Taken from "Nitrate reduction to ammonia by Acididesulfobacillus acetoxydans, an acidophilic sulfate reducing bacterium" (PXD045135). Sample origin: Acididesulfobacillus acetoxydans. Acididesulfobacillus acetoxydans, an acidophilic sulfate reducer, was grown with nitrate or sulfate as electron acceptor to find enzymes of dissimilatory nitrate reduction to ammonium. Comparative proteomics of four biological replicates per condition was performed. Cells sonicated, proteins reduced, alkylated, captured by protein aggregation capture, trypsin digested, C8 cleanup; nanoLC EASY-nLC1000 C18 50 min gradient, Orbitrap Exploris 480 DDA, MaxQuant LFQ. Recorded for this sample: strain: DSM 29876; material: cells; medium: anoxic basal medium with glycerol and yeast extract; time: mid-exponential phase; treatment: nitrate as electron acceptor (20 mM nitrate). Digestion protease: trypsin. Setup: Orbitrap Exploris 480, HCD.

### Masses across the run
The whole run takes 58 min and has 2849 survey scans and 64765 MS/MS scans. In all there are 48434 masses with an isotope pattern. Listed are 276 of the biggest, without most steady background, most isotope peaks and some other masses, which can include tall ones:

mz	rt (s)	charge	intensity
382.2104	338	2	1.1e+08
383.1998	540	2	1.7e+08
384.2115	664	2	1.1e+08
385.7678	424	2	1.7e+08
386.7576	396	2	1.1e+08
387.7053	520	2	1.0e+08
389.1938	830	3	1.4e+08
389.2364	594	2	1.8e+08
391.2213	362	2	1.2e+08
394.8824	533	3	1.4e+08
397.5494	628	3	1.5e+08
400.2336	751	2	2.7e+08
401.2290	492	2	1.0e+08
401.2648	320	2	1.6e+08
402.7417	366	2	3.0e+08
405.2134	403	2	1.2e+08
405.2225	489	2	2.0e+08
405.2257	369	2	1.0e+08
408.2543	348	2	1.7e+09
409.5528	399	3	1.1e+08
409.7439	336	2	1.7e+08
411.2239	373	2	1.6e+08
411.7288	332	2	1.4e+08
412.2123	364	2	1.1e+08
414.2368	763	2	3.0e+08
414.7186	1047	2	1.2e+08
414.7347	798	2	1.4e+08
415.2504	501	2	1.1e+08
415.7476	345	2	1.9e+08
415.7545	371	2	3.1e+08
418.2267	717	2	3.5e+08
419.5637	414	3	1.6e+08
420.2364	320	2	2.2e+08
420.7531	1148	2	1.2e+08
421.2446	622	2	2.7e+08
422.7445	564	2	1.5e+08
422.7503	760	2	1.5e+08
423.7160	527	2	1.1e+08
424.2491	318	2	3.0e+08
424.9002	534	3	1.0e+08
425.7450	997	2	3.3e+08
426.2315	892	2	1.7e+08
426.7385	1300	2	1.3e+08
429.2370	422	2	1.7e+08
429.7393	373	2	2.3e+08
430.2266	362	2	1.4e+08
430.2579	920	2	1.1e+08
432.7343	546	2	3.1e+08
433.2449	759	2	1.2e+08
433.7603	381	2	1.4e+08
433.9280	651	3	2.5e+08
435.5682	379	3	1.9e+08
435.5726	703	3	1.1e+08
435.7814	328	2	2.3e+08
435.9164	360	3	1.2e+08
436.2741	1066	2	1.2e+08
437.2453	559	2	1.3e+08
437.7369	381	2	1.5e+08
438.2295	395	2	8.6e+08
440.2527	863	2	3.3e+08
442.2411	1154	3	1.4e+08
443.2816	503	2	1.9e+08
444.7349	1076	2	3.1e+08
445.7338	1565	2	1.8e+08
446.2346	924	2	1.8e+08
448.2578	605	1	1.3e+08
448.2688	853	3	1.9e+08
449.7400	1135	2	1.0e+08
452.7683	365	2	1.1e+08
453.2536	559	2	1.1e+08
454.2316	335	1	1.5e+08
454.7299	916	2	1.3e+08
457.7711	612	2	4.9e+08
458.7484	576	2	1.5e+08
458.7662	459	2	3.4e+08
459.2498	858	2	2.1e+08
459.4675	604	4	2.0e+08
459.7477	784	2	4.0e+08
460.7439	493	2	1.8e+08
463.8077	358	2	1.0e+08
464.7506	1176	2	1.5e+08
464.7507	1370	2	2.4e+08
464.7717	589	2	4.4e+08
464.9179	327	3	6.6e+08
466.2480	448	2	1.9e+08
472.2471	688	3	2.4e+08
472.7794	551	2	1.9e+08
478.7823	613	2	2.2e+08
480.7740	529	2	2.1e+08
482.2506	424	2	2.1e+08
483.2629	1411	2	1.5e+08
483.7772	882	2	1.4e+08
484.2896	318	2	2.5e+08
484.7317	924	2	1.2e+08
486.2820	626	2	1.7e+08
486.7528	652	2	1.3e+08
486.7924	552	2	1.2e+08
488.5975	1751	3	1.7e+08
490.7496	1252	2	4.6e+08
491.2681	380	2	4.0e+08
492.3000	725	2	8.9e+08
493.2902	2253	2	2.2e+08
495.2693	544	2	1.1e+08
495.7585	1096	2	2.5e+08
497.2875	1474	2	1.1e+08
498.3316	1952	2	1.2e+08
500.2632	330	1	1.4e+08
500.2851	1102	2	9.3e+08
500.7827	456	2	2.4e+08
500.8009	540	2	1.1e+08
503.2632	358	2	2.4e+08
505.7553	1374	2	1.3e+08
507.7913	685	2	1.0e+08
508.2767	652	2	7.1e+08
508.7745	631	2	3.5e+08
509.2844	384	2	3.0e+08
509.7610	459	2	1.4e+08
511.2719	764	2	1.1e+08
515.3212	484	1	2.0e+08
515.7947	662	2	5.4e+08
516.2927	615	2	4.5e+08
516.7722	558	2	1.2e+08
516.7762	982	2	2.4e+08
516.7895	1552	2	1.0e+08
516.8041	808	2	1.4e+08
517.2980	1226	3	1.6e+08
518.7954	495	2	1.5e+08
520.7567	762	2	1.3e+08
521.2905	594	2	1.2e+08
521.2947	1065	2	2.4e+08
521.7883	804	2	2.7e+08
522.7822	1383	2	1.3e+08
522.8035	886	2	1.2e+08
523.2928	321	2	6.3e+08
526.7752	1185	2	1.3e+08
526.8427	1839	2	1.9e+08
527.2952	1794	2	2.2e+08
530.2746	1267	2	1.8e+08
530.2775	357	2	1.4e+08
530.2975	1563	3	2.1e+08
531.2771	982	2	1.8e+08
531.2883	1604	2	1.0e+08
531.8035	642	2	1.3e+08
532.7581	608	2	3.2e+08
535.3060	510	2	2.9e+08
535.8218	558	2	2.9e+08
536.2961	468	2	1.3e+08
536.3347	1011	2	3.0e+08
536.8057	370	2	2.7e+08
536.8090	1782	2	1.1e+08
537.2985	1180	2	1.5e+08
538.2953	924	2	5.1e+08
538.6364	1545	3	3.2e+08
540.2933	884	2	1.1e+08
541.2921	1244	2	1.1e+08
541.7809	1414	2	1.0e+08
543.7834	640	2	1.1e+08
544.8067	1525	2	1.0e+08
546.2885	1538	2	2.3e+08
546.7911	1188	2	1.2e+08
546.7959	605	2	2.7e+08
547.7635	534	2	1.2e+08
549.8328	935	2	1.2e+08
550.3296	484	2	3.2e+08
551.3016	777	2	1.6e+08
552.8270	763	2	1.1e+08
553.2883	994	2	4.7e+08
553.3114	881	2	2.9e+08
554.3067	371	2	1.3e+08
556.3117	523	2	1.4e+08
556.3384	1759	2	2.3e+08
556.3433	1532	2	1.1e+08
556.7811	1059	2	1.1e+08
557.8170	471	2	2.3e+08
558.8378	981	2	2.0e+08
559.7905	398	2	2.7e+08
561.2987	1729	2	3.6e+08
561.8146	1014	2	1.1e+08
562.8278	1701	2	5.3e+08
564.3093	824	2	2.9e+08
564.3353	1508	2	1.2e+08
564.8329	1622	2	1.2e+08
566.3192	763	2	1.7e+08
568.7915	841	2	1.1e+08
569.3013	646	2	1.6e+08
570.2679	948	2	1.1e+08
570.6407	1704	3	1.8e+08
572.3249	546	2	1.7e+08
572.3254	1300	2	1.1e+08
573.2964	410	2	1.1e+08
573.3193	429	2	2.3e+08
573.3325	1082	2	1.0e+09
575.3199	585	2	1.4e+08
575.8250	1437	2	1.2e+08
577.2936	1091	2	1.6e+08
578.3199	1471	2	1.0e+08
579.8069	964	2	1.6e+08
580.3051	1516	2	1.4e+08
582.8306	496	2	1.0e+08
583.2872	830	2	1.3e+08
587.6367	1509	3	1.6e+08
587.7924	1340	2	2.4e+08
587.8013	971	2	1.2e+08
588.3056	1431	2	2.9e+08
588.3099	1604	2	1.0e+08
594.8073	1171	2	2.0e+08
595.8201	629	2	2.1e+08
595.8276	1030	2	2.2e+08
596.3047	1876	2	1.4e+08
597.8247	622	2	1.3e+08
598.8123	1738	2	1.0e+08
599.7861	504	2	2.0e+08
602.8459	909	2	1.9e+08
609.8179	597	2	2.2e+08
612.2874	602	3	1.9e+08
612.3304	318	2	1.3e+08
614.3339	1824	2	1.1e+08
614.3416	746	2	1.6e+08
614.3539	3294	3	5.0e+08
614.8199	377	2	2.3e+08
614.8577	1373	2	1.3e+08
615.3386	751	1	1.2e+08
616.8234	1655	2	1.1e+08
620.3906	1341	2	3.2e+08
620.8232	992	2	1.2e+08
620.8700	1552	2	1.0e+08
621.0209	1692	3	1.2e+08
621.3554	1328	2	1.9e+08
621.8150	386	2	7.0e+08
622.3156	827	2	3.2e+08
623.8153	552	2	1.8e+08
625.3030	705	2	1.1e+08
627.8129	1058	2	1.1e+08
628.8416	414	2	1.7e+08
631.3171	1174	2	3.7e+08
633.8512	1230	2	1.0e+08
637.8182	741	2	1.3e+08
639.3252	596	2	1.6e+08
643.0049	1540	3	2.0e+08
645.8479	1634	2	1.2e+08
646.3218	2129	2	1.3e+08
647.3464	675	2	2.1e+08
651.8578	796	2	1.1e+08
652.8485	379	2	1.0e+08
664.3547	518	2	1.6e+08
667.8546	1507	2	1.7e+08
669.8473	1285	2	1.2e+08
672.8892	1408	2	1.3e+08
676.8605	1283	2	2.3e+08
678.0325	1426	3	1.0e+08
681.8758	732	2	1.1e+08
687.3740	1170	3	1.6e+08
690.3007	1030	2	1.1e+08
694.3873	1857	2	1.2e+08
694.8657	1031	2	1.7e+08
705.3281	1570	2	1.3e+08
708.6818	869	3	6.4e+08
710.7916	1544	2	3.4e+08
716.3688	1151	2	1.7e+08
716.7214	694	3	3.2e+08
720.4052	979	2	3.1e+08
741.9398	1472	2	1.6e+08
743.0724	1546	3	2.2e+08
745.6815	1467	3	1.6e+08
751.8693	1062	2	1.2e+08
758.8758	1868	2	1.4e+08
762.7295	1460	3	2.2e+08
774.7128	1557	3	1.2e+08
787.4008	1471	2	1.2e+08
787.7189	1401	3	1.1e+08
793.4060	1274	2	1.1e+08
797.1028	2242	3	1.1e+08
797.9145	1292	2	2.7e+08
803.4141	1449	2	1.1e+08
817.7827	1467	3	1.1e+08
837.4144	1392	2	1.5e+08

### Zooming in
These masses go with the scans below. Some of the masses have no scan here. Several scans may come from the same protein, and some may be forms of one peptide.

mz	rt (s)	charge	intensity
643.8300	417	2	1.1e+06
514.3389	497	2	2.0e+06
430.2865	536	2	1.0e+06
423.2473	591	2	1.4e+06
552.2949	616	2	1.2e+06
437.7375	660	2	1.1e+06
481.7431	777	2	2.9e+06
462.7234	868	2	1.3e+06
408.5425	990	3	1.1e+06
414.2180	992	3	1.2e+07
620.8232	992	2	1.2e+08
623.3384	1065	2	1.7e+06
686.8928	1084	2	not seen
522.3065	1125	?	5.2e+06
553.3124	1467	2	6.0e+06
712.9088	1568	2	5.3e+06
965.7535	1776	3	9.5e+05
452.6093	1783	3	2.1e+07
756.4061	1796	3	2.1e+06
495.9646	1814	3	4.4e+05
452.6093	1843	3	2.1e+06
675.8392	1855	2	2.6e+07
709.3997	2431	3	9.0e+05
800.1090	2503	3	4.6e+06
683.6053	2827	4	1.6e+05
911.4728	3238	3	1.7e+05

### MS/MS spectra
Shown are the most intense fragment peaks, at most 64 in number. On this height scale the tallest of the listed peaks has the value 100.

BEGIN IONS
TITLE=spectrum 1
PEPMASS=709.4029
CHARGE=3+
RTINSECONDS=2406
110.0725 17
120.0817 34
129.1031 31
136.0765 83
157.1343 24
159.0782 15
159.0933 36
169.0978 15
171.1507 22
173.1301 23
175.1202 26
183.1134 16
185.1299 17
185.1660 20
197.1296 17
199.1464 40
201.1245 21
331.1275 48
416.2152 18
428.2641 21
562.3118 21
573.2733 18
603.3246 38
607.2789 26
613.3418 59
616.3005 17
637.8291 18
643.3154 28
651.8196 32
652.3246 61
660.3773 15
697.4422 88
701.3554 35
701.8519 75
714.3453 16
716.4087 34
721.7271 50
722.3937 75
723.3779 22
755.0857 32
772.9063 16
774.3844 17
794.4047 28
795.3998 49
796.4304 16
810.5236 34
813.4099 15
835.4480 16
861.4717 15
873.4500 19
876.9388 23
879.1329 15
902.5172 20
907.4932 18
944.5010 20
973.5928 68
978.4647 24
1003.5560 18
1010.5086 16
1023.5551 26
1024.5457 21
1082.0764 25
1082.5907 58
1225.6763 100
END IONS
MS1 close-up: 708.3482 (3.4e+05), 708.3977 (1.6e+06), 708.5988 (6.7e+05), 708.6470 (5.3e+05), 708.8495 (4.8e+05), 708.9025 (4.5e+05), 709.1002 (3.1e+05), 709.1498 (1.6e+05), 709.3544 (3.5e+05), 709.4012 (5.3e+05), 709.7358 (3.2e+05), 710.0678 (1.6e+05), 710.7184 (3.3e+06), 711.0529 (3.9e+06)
Call: VVLSNAFGIPALAVDTHVFR - 90%
Protein: Endonuclease III (nth, A0A8S0W2W1)
Fragment assignments: {"immonium H": 110.0725, "immonium F": 120.0817, "a2": 171.1507, "y1": 175.1202, "b2": 199.1464, "y11++": 613.3418, "y8": 944.5010, "y11": 1225.6763}
Likely co-fragmented peptide: FMGQHIPVLVTSVLQTAAGR (3+, m/z 709.06): y6 603.3246, b6 714.3453, y7 716.4087, y9 902.5172, y10 1003.5560, b9 1023.5551

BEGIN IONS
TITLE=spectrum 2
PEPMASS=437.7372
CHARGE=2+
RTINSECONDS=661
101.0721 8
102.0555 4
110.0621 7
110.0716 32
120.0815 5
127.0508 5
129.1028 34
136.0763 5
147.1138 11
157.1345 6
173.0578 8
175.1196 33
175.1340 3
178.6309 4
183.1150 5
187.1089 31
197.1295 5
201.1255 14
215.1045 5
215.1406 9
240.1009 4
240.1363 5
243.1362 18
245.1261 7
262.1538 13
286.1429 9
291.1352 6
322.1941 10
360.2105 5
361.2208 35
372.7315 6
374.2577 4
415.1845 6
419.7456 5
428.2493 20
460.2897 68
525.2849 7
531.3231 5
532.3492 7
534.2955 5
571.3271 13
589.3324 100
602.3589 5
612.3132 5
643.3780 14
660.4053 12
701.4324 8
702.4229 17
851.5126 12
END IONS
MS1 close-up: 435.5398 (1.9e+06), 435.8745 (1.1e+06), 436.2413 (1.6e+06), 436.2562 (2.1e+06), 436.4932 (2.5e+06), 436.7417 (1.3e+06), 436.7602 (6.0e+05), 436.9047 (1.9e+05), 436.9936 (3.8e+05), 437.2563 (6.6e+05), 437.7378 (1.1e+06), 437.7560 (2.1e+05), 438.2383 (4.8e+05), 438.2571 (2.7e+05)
Call: GDIEVVSR - 99%
Protein: 6-phosphogluconate dehydrogenase C-terminal domain-like (DEACI_0552, A0A8S0W1U4)
Fragment assignments: {"immonium E": 102.0555, "b2": 173.0578, "y1": 175.1196, "internal-VS": 187.1089, "internal-IE-CO": 215.1406, "internal-IE": 243.1362, "y2-NH3": 245.1261, "y2": 262.1538, "b3": 286.1429, "y3": 361.2208, "b4": 415.1845, "y4": 460.2897, "y5-H2O": 571.3271, "y5": 589.3324, "y6": 702.4229}

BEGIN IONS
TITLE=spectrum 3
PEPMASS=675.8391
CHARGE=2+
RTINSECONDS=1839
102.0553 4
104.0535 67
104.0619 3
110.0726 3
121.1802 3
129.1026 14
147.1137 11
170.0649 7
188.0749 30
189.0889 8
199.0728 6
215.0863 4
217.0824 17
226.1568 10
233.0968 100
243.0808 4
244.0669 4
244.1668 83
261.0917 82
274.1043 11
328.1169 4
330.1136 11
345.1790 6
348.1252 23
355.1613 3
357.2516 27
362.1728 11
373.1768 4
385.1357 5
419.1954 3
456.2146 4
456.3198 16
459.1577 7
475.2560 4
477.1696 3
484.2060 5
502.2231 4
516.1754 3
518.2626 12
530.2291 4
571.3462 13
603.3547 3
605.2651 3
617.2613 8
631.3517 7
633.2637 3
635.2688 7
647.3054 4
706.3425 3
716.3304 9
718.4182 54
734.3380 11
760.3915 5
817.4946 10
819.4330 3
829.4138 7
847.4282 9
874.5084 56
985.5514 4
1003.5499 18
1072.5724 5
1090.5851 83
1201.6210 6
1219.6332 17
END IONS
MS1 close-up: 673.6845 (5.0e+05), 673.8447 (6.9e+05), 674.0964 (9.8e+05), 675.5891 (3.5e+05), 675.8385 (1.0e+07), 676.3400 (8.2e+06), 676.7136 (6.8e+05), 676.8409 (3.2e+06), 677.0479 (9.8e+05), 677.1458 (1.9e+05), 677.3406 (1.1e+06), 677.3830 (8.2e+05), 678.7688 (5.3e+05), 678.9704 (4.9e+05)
Call: MESEGVFDVLPK - 99%
Protein: Small ribosomal subunit protein uS2 (rpsB, A0A8S0Y3Y4)
Fragment assignments: {"immonium E": 102.0553, "immonium M": 104.0535, "y1-H2O": 129.1026, "y1": 147.1137, "internal-ES-CO": 189.0889, "internal-ES-H2O": 199.0728, "internal-ES": 217.0824, "y2-H2O": 226.1568, "a2": 233.0968, "b2-H2O": 243.0808, "y2": 244.1668, "b2": 261.0917, "internal-SEG": 274.1043, "b3-H2O": 330.1136, "b3": 348.1252, "y3": 357.2516, "internal-VFD": 362.1728, "internal-SEGV": 373.1768, "internal-GVFD": 419.1954, "y4": 456.3198, "b4-H2O": 459.1577, "internal-FDVL": 475.2560, "b4": 477.1696, "b5-H2O": 516.1754, "y5": 571.3462, "a6": 605.2651, "b6": 633.2637, "y6": 718.4182, "y7": 817.4946, "y8": 874.5084, "y9-H2O": 985.5514, "y9": 1003.5499, "y10-H2O": 1072.5724, "y10": 1090.5851, "y11-H2O": 1201.6210, "y11": 1219.6332}

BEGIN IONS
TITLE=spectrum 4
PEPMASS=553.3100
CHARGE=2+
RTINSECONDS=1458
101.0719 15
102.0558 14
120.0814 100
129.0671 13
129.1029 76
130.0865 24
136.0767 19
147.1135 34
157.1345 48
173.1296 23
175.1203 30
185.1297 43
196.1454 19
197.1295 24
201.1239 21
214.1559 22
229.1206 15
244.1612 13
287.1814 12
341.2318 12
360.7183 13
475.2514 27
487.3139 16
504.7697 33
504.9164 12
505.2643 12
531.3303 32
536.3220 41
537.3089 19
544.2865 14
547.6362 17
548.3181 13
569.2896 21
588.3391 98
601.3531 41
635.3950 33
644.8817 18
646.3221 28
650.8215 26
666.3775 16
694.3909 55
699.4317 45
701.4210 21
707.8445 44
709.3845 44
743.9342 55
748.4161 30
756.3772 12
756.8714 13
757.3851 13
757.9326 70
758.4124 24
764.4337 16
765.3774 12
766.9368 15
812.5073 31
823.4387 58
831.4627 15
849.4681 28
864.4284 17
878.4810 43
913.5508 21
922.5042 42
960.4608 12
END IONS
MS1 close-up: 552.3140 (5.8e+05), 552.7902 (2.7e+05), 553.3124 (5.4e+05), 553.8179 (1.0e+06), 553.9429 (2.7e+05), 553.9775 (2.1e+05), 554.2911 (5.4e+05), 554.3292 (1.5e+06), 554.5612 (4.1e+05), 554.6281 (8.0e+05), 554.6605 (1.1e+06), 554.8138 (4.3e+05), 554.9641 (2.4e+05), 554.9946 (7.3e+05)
Call: AGVNEVTIFR - 99%
Protein: Bacterial regulatory proteins, tetR family (DEACI_0232, A0A8S0XA95)
Fragment assignments: {"a2": 101.0719, "immonium E": 102.0558, "immonium F": 120.0814, "b2": 129.0671, "y1": 175.1203, "y4": 536.3220, "y5": 635.3950, "y6": 764.4337, "y7": 878.4810}

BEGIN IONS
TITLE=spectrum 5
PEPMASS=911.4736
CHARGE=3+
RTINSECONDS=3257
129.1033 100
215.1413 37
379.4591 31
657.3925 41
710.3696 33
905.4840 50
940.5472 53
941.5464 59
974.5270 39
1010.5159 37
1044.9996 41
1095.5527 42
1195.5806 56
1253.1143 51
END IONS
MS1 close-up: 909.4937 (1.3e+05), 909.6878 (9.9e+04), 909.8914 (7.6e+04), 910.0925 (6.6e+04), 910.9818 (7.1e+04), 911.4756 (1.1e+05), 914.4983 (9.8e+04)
Call: unassigned

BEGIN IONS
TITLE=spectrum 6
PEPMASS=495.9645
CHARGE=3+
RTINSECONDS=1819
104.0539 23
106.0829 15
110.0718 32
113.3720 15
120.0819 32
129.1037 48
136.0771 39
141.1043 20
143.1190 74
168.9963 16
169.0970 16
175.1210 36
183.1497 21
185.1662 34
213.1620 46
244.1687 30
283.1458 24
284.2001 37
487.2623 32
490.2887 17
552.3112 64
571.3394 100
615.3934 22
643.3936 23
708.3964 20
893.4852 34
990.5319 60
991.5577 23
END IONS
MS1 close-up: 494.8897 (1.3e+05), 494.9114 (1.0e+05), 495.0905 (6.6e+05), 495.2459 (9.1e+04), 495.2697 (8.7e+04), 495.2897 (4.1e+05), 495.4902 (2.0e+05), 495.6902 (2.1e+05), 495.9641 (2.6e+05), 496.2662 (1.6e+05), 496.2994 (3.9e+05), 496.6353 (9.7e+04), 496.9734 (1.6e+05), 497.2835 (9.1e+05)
Call: GLLVLPANHPLWR - 99%
Protein: Respiratory-chain NADH dehydrogenase 51 Kd subunit (DEACI_1970, A0A8S0WNF8)
Fragment assignments: {"immonium H": 110.0718, "internal-PA-CO": 141.1043, "a2": 143.1190, "internal-PA": 169.0970, "y1": 175.1210, "internal-LV-CO": 185.1662, "internal-LV": 213.1620, "b3": 284.2001, "y8-NH3++": 487.2623, "parent-NH3+++": 490.2887, "y9++": 552.3112, "y4": 571.3394, "y5": 708.3964, "y7": 893.4852, "y8": 990.5319}

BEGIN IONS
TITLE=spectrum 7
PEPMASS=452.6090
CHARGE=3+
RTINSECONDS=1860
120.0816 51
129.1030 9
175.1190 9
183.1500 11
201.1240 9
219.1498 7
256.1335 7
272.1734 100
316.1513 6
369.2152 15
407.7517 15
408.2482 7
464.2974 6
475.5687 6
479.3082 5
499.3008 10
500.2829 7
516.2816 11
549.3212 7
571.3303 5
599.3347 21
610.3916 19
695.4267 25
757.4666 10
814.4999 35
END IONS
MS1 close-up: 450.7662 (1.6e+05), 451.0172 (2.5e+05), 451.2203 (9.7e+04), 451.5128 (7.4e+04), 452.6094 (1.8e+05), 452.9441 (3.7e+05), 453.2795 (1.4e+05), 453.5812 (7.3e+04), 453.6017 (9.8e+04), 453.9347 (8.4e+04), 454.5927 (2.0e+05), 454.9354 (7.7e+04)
Call: KLPSALFVIDPR - 90%
Protein: Small ribosomal subunit protein uS2 (rpsB, A0A8S0Y3Y4)
Fragment assignments: {"immonium F": 120.0816, "y1": 175.1190, "y2": 272.1734, "internal-LPSA": 369.2152, "y4": 500.2829, "internal-PSALF": 516.2816, "b6": 610.3916, "b7": 757.4666}

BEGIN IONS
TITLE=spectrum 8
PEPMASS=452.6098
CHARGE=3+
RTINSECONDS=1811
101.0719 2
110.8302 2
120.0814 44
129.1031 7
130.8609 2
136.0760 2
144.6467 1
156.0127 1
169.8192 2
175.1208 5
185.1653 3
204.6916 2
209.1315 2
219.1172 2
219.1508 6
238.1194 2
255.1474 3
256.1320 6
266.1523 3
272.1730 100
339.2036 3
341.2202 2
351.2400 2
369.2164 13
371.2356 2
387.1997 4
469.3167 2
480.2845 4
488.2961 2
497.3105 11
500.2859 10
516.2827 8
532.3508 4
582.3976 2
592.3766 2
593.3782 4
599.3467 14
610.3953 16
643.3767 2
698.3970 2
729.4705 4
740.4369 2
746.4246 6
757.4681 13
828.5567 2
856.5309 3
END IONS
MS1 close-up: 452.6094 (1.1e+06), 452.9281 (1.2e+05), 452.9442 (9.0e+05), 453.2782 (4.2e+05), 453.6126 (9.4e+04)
Same precursor as scan 7. Shared peaks include scan 7's b6, b7, y1, y2 and y4.
Call: KLPSALFVIDPR - 99%
Protein: Small ribosomal subunit protein uS2 (rpsB, A0A8S0Y3Y4)
Fragment assignments: {"immonium F": 120.0814, "y1": 175.1208, "internal-PSA-H2O": 238.1194, "y2-NH3": 255.1474, "internal-PSA": 256.1320, "y2": 272.1730, "internal-LPSA": 369.2164, "y3": 387.1997, "a5": 469.3167, "b5-NH3": 480.2845, "b5": 497.3105, "y4": 500.2859, "internal-PSALF": 516.2827, "a6": 582.3976, "b6-H2O": 592.3766, "y5": 599.3467, "b6": 610.3953, "a7": 729.4705, "b7-NH3": 740.4369, "y6": 746.4246, "b7": 757.4681, "b8": 856.5309}

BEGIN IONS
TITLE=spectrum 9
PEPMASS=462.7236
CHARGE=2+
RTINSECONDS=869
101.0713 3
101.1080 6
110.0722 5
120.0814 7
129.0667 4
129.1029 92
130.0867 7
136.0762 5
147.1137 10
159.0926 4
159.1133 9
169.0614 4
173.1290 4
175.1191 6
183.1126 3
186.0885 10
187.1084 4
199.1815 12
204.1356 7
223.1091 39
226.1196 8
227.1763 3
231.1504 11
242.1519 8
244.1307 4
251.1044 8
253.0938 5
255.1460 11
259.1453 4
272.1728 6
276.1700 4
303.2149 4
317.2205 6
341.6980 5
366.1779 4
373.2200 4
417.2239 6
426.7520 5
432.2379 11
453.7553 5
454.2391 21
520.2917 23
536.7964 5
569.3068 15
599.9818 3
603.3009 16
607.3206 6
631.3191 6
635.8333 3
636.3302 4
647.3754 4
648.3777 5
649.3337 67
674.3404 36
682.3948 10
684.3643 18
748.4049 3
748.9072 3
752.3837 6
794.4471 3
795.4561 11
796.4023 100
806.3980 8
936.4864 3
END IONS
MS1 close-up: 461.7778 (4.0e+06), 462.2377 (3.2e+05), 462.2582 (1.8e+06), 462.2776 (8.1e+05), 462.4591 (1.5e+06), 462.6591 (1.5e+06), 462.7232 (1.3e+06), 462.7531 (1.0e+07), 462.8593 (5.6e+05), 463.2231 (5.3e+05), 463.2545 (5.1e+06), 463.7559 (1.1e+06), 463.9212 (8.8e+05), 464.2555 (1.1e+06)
Call: SYAWQNR - 90%
Protein: Bacterial regulatory proteins, tetR family (DEACI_0232, A0A8S0XA95)
Fragment assignments: {"immonium Q": 101.0713, "immonium Y": 136.0762, "immonium W": 159.0926, "y1": 175.1191, "a2": 223.1091, "b2": 251.1044, "y3": 417.2239, "y4": 603.3009, "y5": 674.3404}
Likely co-fragmented peptide: AGLLHDIGK (2+, m/z 462.27): b2 129.0667, y1 147.1137, y2 204.1356, b3 242.1519, y3 317.2205, y5 569.3068, b6 607.3206, y6 682.3948

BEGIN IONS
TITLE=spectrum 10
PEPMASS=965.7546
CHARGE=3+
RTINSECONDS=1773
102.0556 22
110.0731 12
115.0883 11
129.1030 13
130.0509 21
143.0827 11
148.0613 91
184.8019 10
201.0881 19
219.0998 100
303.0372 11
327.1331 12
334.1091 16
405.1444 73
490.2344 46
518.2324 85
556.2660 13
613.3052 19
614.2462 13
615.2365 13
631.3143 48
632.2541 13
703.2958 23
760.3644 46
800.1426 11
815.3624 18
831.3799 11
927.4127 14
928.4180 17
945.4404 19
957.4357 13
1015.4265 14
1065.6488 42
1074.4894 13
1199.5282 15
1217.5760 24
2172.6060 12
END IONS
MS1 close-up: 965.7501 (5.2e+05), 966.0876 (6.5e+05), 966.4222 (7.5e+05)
Call: M[Oxidation]ADAILEGQQGSLDEAEEASENTEAAAE - 90%
Protein: Small ribosomal subunit protein uS2 (rpsB, A0A8S0Y3Y4)
Fragment assignments: {"immonium E": 102.0556, "internal-AA-CO": 115.0883, "y1-H2O": 130.0509, "internal-AA": 143.0827, "y1": 148.0613, "y2-H2O": 201.0881, "y2": 219.0998, "b3": 334.1091, "b4": 405.1444, "a5": 490.2344, "b5": 518.2324, "b6-H2O": 613.3052, "b6": 631.3143, "b7": 760.3644, "b9-NH3": 928.4180, "b9": 945.4404, "b12-H2O": 1199.5282}

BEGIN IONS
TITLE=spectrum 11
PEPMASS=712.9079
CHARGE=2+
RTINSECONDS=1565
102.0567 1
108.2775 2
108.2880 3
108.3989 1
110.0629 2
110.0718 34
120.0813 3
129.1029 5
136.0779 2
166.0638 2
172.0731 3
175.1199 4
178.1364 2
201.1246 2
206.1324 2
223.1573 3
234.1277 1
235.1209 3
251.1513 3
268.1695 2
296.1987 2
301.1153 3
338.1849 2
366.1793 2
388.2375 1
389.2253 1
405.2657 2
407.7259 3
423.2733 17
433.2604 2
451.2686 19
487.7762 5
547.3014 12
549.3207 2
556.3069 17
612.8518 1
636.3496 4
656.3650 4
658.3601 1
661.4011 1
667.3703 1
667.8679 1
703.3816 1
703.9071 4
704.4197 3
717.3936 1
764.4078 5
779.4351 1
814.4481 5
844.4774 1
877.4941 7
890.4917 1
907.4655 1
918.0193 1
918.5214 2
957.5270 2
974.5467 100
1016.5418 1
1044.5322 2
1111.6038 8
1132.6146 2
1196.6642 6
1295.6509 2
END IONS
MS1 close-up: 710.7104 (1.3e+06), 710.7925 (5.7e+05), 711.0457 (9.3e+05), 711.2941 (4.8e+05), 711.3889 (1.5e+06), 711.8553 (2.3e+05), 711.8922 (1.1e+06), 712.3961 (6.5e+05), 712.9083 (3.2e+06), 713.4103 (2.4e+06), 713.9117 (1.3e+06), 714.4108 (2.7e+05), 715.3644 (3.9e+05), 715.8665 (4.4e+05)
Call: LSIHPLQSFAGVR - 99%
Protein: 6-phosphogluconate dehydrogenase C-terminal domain-like (DEACI_0552, A0A8S0W1U4)
Fragment assignments: {"immonium H": 110.0718, "immonium F": 120.0813, "y1": 175.1199, "b2": 201.1246, "internal-IH-CO": 223.1573, "internal-HP": 235.1209, "internal-IH": 251.1513, "b3-H2O": 296.1987, "internal-SIH": 338.1849, "a4": 423.2733, "b4-H2O": 433.2604, "b4": 451.2686, "y9++": 487.7762, "y10-H2O++": 547.3014, "y5": 549.3207, "y10++": 556.3069, "y11++": 612.8518, "y6": 636.3496, "y12++": 656.3650, "b6": 661.4011, "parent-H2O++": 703.9071, "y7": 764.4078, "y8": 877.4941, "y9-NH3": 957.5270, "y9": 974.5467, "y10": 1111.6038}

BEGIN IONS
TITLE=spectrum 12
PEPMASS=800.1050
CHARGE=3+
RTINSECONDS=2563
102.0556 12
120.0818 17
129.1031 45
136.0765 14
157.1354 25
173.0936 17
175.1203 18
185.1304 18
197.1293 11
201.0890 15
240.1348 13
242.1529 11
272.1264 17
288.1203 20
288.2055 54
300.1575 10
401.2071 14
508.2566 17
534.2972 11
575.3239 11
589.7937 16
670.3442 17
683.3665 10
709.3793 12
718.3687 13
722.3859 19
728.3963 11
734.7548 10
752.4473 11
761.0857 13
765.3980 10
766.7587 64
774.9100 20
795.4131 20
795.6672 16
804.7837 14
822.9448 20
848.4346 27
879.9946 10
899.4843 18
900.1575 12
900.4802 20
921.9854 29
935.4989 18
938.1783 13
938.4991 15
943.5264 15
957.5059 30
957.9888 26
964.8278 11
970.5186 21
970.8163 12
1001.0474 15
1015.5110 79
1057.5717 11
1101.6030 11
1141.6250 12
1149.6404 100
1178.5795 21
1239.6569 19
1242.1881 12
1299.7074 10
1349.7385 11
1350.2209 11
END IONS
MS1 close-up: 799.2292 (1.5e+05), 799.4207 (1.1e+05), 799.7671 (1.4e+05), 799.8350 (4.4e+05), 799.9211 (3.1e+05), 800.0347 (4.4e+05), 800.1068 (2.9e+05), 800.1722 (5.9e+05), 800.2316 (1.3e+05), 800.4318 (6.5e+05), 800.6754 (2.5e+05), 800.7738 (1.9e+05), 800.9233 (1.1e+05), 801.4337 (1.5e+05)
Call: unidentified

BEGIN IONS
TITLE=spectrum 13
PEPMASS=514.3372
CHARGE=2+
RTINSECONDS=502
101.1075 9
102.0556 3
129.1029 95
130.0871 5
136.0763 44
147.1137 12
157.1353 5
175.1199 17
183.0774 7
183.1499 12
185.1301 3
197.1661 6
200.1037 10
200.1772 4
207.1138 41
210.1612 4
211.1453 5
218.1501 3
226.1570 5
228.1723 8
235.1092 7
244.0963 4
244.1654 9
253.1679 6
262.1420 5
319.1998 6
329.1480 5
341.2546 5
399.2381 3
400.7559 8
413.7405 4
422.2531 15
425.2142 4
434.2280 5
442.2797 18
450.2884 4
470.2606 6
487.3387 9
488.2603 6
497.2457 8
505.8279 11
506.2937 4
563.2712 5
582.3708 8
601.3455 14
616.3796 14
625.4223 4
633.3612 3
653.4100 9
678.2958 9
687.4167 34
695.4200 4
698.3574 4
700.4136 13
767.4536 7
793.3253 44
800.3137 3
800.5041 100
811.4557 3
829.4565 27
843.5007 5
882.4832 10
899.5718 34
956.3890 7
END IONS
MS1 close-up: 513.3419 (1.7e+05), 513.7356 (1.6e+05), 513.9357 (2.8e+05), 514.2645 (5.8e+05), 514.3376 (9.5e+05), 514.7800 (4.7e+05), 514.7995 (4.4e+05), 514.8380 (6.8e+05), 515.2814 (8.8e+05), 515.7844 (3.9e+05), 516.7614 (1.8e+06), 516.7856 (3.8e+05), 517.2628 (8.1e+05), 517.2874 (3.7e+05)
Call: KVLAEALKR - 99%
Protein: Bacterial regulatory proteins, tetR family (DEACI_2924, A0A8S0XYY8)
Fragment assignments: {"a1": 101.1075, "immonium E": 102.0556, "y1": 175.1199, "a2": 200.1772, "b2-H2O": 210.1612, "b2-NH3": 211.1453, "b2": 228.1723, "b3": 341.2546, "y7++": 400.7559, "y8++": 450.2884, "y4": 487.3387, "parent-NH3++": 505.8279, "y5": 616.3796, "y6": 687.4167, "y7": 800.5041, "y8": 899.5718}

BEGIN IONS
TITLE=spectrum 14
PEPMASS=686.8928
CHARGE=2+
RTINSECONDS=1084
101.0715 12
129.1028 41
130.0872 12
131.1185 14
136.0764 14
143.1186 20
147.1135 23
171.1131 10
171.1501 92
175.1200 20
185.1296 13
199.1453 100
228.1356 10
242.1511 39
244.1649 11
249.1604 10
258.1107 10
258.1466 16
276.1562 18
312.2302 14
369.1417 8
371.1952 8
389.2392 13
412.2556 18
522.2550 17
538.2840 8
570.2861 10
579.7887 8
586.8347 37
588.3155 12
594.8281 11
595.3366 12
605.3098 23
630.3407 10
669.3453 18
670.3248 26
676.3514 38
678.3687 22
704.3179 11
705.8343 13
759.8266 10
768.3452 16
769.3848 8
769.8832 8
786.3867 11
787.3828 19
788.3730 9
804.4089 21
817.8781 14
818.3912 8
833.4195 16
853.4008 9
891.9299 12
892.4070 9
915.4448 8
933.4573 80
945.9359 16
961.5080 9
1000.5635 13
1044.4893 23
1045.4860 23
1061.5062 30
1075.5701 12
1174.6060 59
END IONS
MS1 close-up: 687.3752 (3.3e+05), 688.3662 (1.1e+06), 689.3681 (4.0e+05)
Call: LAINKDLETVEK - 99%
Protein: Protein-Npi-phosphohistidine-sugar phosphotransferase (DEACI_0752, A0A8S0WEG6)
Fragment assignments: {"y1-H2O": 129.1028, "y1-NH3": 130.0872, "y1": 147.1135, "b2": 185.1296, "y2-H2O": 258.1466, "y2": 276.1562, "b4": 412.2556, "y9++": 538.2840, "y10++": 594.8281, "y5": 605.3098, "y11++": 630.3407, "parent-NH3++": 678.3687, "y7": 833.4195, "y8": 961.5080, "y9": 1075.5701}

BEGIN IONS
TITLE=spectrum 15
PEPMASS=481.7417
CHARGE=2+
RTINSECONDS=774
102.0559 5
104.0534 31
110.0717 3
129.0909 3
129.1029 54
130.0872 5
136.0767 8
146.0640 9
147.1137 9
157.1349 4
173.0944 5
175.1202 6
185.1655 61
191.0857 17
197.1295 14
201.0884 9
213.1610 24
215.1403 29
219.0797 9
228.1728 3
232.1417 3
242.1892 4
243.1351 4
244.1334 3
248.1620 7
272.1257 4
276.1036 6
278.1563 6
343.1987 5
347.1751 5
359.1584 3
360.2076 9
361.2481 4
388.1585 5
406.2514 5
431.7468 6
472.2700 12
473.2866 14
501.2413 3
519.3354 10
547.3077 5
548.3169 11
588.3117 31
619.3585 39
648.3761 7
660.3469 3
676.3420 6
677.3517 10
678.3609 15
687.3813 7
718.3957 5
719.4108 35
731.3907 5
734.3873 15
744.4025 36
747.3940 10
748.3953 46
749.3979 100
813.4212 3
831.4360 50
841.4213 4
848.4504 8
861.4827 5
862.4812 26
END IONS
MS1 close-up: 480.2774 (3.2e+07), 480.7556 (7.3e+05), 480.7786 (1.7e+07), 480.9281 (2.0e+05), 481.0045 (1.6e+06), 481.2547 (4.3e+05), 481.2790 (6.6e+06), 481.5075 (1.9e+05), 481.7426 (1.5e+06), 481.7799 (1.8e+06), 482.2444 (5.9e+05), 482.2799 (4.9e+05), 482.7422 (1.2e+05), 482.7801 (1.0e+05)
Call: MSGVDLQGR - 99%
Protein: Potassium-transporting ATPase ATP-binding subunit (kdpB, A0A8S0WQ34)
Fragment assignments: {"immonium M": 104.0534, "y1": 175.1202, "a2": 191.0857, "b2": 219.0797, "y2": 232.1417, "internal-GVD": 272.1257, "b3": 276.1036, "internal-SGVD": 359.1584, "y4": 473.2866, "y5": 588.3117, "y6": 687.3813, "y7": 744.4025, "y8-H2O": 813.4212, "y8": 831.4360}

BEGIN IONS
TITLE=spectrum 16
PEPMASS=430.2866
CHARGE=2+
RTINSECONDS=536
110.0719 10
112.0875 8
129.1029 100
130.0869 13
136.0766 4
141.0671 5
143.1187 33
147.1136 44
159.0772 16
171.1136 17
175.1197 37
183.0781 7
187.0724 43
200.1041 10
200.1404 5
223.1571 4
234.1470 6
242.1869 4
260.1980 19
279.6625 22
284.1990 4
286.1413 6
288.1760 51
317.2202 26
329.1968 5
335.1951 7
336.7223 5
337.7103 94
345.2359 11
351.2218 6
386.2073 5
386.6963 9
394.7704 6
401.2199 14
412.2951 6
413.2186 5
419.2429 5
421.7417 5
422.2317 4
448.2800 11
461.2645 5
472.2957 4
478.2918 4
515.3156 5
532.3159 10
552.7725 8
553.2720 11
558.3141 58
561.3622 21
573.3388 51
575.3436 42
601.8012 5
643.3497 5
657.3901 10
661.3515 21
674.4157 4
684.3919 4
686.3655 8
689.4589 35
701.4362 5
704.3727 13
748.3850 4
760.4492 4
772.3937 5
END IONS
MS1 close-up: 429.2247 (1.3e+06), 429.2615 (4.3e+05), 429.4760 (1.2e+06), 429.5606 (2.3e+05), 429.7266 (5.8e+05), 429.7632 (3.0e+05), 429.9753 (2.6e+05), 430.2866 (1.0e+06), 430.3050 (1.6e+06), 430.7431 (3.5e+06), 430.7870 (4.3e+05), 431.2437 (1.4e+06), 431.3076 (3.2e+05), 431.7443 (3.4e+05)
Call: AVKLLTSK - 99%
Protein: Small ribosomal subunit protein uS2 (rpsB, A0A8S0Y3Y4)
Fragment assignments: {"y1-H2O": 129.1029, "y1-NH3": 130.0869, "a2": 143.1187, "y1": 147.1136, "b2": 171.1136, "y2": 234.1470, "y3": 335.1951, "y6-NH3++": 336.7223, "y6++": 345.2359, "y7++": 394.7704, "b4": 412.2951, "y4": 448.2800, "y5": 561.3622, "y6": 689.4589}

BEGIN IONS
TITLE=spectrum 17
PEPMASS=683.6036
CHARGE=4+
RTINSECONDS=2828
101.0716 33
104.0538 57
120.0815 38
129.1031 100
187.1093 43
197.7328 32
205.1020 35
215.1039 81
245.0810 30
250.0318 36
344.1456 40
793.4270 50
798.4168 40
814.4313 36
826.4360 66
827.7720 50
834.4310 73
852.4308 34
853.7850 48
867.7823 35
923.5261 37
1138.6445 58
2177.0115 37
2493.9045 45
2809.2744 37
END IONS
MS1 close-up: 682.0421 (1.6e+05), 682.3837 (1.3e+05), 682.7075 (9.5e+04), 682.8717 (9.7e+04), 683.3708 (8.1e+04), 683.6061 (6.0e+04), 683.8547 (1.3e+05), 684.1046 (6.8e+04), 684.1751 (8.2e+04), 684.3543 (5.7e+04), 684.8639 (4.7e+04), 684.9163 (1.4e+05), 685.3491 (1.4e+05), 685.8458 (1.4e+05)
Call: VDEAYNFVRDLAAEGGTMLFVGTKK - 60%
Protein: Small ribosomal subunit protein uS2 (rpsB, A0A8S0Y3Y4), if the peptide is right
Fragment assignments: {"immonium M": 104.0538, "immonium F": 120.0815, "y1-H2O": 129.1031, "a2": 187.1093, "b2": 215.1039, "b3": 344.1456, "y8": 923.5261, "y11": 1138.6445}

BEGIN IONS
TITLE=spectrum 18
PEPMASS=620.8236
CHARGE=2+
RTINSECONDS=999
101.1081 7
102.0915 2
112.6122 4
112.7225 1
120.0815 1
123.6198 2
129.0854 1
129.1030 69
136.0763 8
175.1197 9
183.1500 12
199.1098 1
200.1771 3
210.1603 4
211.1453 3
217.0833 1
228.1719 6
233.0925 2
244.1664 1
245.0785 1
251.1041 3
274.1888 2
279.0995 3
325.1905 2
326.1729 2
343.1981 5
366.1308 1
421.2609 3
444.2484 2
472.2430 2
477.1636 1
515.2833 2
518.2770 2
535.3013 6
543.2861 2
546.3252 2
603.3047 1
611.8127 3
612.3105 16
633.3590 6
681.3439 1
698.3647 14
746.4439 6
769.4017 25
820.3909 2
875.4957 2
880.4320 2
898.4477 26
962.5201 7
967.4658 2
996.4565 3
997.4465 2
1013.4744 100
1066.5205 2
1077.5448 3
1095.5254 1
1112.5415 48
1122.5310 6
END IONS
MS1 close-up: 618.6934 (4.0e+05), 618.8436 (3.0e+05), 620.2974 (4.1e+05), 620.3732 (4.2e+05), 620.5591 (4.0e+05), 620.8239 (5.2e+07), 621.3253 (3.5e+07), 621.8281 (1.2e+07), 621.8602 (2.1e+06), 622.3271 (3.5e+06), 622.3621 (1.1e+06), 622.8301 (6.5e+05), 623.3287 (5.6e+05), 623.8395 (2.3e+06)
Call: KVDEAYNFVR - 99%
Protein: Small ribosomal subunit protein uS2 (rpsB, A0A8S0Y3Y4)
Fragment assignments: {"a1": 101.1081, "immonium F": 120.0815, "immonium Y": 136.0763, "y1": 175.1197, "a2": 200.1771, "b2-H2O": 210.1603, "b2-NH3": 211.1453, "internal-DE-CO": 217.0833, "b2": 228.1719, "internal-DE": 245.0785, "y2": 274.1888, "b3-H2O": 325.1905, "b3-NH3": 326.1729, "b3": 343.1981, "y3": 421.2609, "a4": 444.2484, "b4": 472.2430, "a5": 515.2833, "y4-NH3": 518.2770, "y4": 535.3013, "b5": 543.2861, "parent-H2O++": 611.8127, "parent-NH3++": 612.3105, "y5-NH3": 681.3439, "y5": 698.3647, "y6": 769.4017, "b7": 820.3909, "y7-H2O": 880.4320, "y7": 898.4477, "b8": 967.4658, "y8-NH3": 996.4565, "y8": 1013.4744, "b9": 1066.5205, "y9-NH3": 1095.5254, "y9": 1112.5415}

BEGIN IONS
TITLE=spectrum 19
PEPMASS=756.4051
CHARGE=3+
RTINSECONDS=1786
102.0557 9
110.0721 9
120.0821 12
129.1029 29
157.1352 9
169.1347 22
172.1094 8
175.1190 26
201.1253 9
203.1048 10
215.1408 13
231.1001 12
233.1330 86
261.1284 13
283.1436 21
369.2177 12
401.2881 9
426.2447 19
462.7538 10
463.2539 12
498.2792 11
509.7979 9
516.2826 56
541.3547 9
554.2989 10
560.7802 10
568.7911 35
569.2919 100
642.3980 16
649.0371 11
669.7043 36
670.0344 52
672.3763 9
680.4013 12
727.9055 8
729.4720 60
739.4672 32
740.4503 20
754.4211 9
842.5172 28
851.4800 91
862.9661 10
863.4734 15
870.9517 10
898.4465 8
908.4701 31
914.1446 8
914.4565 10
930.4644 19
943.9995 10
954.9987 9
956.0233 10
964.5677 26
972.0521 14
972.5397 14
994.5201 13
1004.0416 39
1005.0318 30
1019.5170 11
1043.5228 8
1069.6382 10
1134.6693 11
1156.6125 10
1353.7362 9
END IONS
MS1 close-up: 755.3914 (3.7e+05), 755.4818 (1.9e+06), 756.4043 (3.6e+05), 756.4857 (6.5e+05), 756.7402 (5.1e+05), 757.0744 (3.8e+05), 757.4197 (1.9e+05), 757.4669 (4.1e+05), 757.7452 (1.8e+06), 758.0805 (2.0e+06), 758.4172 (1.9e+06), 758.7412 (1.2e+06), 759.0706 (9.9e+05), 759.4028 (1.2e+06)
Call: DVLVDVLNQNIEHSLLDSSR picked at isotope +1 - 40%
Protein: Protein-Npi-phosphohistidine-sugar phosphotransferase (DEACI_0752, A0A8S0WEG6), if the peptide is right
Fragment assignments: {"immonium E": 102.0557, "immonium H": 110.0721, "y1": 175.1190, "y6-H2O": 672.3763, "b7": 754.4211, "y15++": 862.9661, "y15++ 13C": 863.4734, "y8": 914.4565, "b18-NH3++": 994.5201, "y9": 1043.5228, "y10": 1156.6125}

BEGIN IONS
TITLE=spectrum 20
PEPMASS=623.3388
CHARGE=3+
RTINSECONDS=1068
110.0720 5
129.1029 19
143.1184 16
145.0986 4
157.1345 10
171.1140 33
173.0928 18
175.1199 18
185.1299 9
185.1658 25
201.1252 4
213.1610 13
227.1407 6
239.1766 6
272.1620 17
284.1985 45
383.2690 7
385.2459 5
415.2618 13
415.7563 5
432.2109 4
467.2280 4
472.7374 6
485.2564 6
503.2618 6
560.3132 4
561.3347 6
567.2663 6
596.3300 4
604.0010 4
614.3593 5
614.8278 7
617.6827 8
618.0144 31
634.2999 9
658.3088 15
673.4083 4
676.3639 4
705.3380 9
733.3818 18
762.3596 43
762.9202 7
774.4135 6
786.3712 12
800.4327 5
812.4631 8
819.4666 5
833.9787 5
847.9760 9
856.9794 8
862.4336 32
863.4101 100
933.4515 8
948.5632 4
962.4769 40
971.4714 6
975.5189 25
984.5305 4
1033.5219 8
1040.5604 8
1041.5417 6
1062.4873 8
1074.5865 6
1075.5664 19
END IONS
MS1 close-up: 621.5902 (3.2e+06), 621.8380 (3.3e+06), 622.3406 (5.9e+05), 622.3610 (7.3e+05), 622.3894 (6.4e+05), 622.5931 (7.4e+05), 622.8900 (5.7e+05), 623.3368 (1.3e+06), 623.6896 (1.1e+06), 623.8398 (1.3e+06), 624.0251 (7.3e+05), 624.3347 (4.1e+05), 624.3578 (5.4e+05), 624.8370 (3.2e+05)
Call: no confident match
Several fragments fit a peptide of similar m/z: AVLVTGAMQAER (2+, m/z 623.34): b2 171.1140, y1 175.1199, b3 284.1985, y5 634.2999, y6 705.3380, y7 762.3596, y8 863.4101, y9 962.4769

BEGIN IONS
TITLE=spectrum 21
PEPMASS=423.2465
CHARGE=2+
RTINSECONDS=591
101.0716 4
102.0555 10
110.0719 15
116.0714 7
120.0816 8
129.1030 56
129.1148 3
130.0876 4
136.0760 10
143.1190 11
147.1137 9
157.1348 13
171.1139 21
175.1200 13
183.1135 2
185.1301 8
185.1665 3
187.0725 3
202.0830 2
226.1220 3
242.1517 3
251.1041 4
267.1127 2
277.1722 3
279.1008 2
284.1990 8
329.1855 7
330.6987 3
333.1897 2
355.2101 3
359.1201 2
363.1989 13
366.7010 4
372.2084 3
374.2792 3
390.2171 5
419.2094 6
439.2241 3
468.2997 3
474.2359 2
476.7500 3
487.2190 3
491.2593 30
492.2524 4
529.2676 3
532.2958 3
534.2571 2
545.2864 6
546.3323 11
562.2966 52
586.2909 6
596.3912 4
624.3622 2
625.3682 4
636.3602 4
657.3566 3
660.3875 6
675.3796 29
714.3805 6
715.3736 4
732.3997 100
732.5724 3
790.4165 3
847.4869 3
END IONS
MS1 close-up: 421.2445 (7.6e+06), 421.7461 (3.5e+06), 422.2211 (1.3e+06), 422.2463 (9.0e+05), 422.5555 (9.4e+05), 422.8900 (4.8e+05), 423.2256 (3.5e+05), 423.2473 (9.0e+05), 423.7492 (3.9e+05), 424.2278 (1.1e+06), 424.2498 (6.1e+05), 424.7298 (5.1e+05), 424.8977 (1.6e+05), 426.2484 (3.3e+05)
Call: LGLAQSTR - 99%
Protein: Endonuclease III (nth, A0A8S0W2W1)
Fragment assignments: {"immonium Q": 101.0716, "immonium R": 129.1148, "a2": 143.1190, "internal-LA-CO": 157.1348, "b2": 171.1139, "y1": 175.1200, "internal-LA": 185.1301, "internal-GLA": 242.1517, "b3": 284.1990, "y6-H2O++": 329.1855, "y3": 363.1989, "y7++": 366.7010, "y4-NH3": 474.2359, "y4": 491.2593, "y5": 562.2966, "y6": 675.3796, "y7-H2O": 714.3805, "y7-NH3": 715.3736, "y7": 732.3997}

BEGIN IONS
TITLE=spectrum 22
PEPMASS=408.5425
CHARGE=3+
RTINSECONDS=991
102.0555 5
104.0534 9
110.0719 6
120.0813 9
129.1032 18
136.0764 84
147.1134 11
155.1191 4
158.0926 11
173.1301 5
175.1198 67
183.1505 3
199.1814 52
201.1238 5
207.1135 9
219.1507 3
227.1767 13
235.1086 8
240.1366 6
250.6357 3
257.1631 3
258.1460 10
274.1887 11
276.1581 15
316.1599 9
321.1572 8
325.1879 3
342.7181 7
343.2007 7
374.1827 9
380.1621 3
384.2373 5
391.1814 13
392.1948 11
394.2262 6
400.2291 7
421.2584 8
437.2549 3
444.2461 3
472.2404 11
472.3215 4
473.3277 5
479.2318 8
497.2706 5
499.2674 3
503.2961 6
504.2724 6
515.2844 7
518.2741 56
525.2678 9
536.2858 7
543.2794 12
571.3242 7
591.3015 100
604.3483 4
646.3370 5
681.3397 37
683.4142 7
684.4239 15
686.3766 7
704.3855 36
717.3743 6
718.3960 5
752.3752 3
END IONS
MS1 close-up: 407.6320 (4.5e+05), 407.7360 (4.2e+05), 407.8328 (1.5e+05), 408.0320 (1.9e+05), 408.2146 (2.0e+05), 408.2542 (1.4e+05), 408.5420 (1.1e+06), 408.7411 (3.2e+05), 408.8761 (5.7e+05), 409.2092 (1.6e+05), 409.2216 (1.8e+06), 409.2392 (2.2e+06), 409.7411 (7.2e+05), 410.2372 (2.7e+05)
Against scan 18, this peptide measures about 17.03 Da lighter. Recurring here: that scan's b3, b4, b5, y1, y2 and y3. Moved by the same mass: scan 18's y4 to 518.2741, y5 to 681.3397, y6 to 752.3752.
Call: KVDEAYN[Ammonia-loss]FVR - 75%
Protein: Small ribosomal subunit protein uS2 (rpsB, A0A8S0Y3Y4), if the peptide is right
Fragment assignments: {"immonium E": 102.0555, "immonium F": 120.0813, "immonium Y": 136.0764, "y1-NH3": 158.0926, "y1": 175.1198, "y2-NH3": 257.1631, "y2": 274.1887, "b3-H2O": 325.1879, "b3": 343.2007, "y3": 421.2584, "a4": 444.2461, "b4": 472.2404, "a5": 515.2844, "y4": 518.2741, "b5-H2O": 525.2678, "b5": 543.2794, "y5": 681.3397, "y6": 752.3752}

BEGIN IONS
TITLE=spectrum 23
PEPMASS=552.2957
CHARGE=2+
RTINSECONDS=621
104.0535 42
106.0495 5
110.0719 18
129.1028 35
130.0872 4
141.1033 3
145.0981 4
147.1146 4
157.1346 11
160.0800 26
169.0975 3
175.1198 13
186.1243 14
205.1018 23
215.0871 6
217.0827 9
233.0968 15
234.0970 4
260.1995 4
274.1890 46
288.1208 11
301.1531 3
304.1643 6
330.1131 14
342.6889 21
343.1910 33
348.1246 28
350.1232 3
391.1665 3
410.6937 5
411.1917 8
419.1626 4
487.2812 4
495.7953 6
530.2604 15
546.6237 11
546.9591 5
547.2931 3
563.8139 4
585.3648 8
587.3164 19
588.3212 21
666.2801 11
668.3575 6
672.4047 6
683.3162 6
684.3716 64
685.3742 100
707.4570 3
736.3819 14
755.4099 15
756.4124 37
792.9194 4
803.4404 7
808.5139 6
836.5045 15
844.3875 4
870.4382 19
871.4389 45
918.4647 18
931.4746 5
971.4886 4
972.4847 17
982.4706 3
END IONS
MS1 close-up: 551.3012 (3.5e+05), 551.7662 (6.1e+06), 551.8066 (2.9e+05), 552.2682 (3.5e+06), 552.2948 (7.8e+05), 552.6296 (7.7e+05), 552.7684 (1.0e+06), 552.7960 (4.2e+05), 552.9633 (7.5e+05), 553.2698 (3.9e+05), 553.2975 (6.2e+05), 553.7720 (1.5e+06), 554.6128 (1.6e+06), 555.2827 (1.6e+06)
Call: GKDMSPEVLK - 90%
Protein: Potassium-transporting ATPase ATP-binding subunit (kdpB, A0A8S0WQ34)
Fragment assignments: {"immonium M": 104.0535, "y1-H2O": 129.1028, "y1-NH3": 130.0872, "y1": 147.1146, "b2-NH3": 169.0975, "b2": 186.1243, "y2": 260.1995, "b3": 301.1531, "y5": 585.3648, "y6": 672.4047, "y7": 803.4404, "b8": 844.3875, "y8": 918.4647}
Likely co-fragmented peptide: MTDAPPTDVR (2+, m/z 551.77): y1 175.1198, b2 233.0968, y2 274.1890, b3 348.1246, b4 419.1626, y5 587.3164, y6 684.3716, y7 755.4099, y8 870.4382, y9 971.4886

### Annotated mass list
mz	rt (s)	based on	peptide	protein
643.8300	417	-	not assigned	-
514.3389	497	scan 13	KVLAEALKR	Bacterial regulatory proteins, tetR family (A0A8S0XYY8)
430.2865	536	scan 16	AVKLLTSK	rpsB
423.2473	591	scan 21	LGLAQSTR	nth
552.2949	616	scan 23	GKDMSPEVLK	kdpB
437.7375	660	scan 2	GDIEVVSR	6-phosphogluconate dehydrogenase C-terminal domain-like (A0A8S0W1U4)
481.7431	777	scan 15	MSGVDLQGR	kdpB
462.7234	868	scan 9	SYAWQNR	Bacterial regulatory proteins, tetR family (A0A8S0XA95)
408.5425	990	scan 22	KVDEAYN[Ammonia-loss]FVR (uncertain)	rpsB, if the peptide is right
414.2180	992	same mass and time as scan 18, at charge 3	KVDEAYNFVR	rpsB
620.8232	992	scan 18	KVDEAYNFVR	rpsB
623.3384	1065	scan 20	not assigned	-
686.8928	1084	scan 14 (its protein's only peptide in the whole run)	LAINKDLETVEK	Protein-Npi-phosphohistidine-sugar phosphotransferase (A0A8S0WEG6) (rests on one peptide)
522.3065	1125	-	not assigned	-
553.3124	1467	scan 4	AGVNEVTIFR	Bacterial regulatory proteins, tetR family (A0A8S0XA95)
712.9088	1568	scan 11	LSIHPLQSFAGVR	6-phosphogluconate dehydrogenase C-terminal domain-like (A0A8S0W1U4)
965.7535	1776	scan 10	M[Oxidation]ADAILEGQQGSLDEAEEASENTEAAAE	rpsB
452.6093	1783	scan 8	KLPSALFVIDPR	rpsB
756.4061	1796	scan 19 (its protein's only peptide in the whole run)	DVLVDVLNQNIEHSLLDSSR picked at isotope +1 (only a guess)	Protein-Npi-phosphohistidine-sugar phosphotransferase (A0A8S0WEG6), if the peptide is right (rests on one peptide)
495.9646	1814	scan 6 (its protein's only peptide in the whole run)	GLLVLPANHPLWR	Respiratory-chain NADH dehydrogenase 51 Kd subunit (A0A8S0WNF8) (rests on one peptide)
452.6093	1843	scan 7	KLPSALFVIDPR	rpsB
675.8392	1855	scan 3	MESEGVFDVLPK	rpsB
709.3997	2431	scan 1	VVLSNAFGIPALAVDTHVFR	nth
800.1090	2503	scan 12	not assigned	-
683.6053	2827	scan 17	VDEAYNFVRDLAAEGGTMLFVGTKK (uncertain)	rpsB, if the peptide is right
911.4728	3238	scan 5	not assigned	-

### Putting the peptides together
- Scans 1 and 21: 2 peptides of Endonuclease III (nth, A0A8S0W2W1). These scans cover residues 127-146 and 151-158 of its 216 residues.
- Scans 2 and 11: 2 peptides of 6-phosphogluconate dehydrogenase C-terminal domain-like (DEACI_0552, A0A8S0W1U4). These scans cover residues 111-123 and 229-236 of its 285 residues.
- Scans 3, 7, 8, 10, 16 and 18: 5 peptides of Small ribosomal subunit protein uS2 (rpsB, A0A8S0Y3Y4). These scans cover residues 49-58, 120-131, 156-167 and 209-244 of its 244 residues. Scans 17 and 22 may belong here too.
- Scans 4 and 9: 2 peptides of Bacterial regulatory proteins, tetR family (DEACI_0232, A0A8S0XA95). These scans cover residues 42-51 and 126-132 of its 215 residues.
- Scans 15 and 23: 2 peptides of Potassium-transporting ATPase ATP-binding subunit (kdpB, A0A8S0WQ34). These scans cover residues 377-385 and 403-412 of its 676 residues.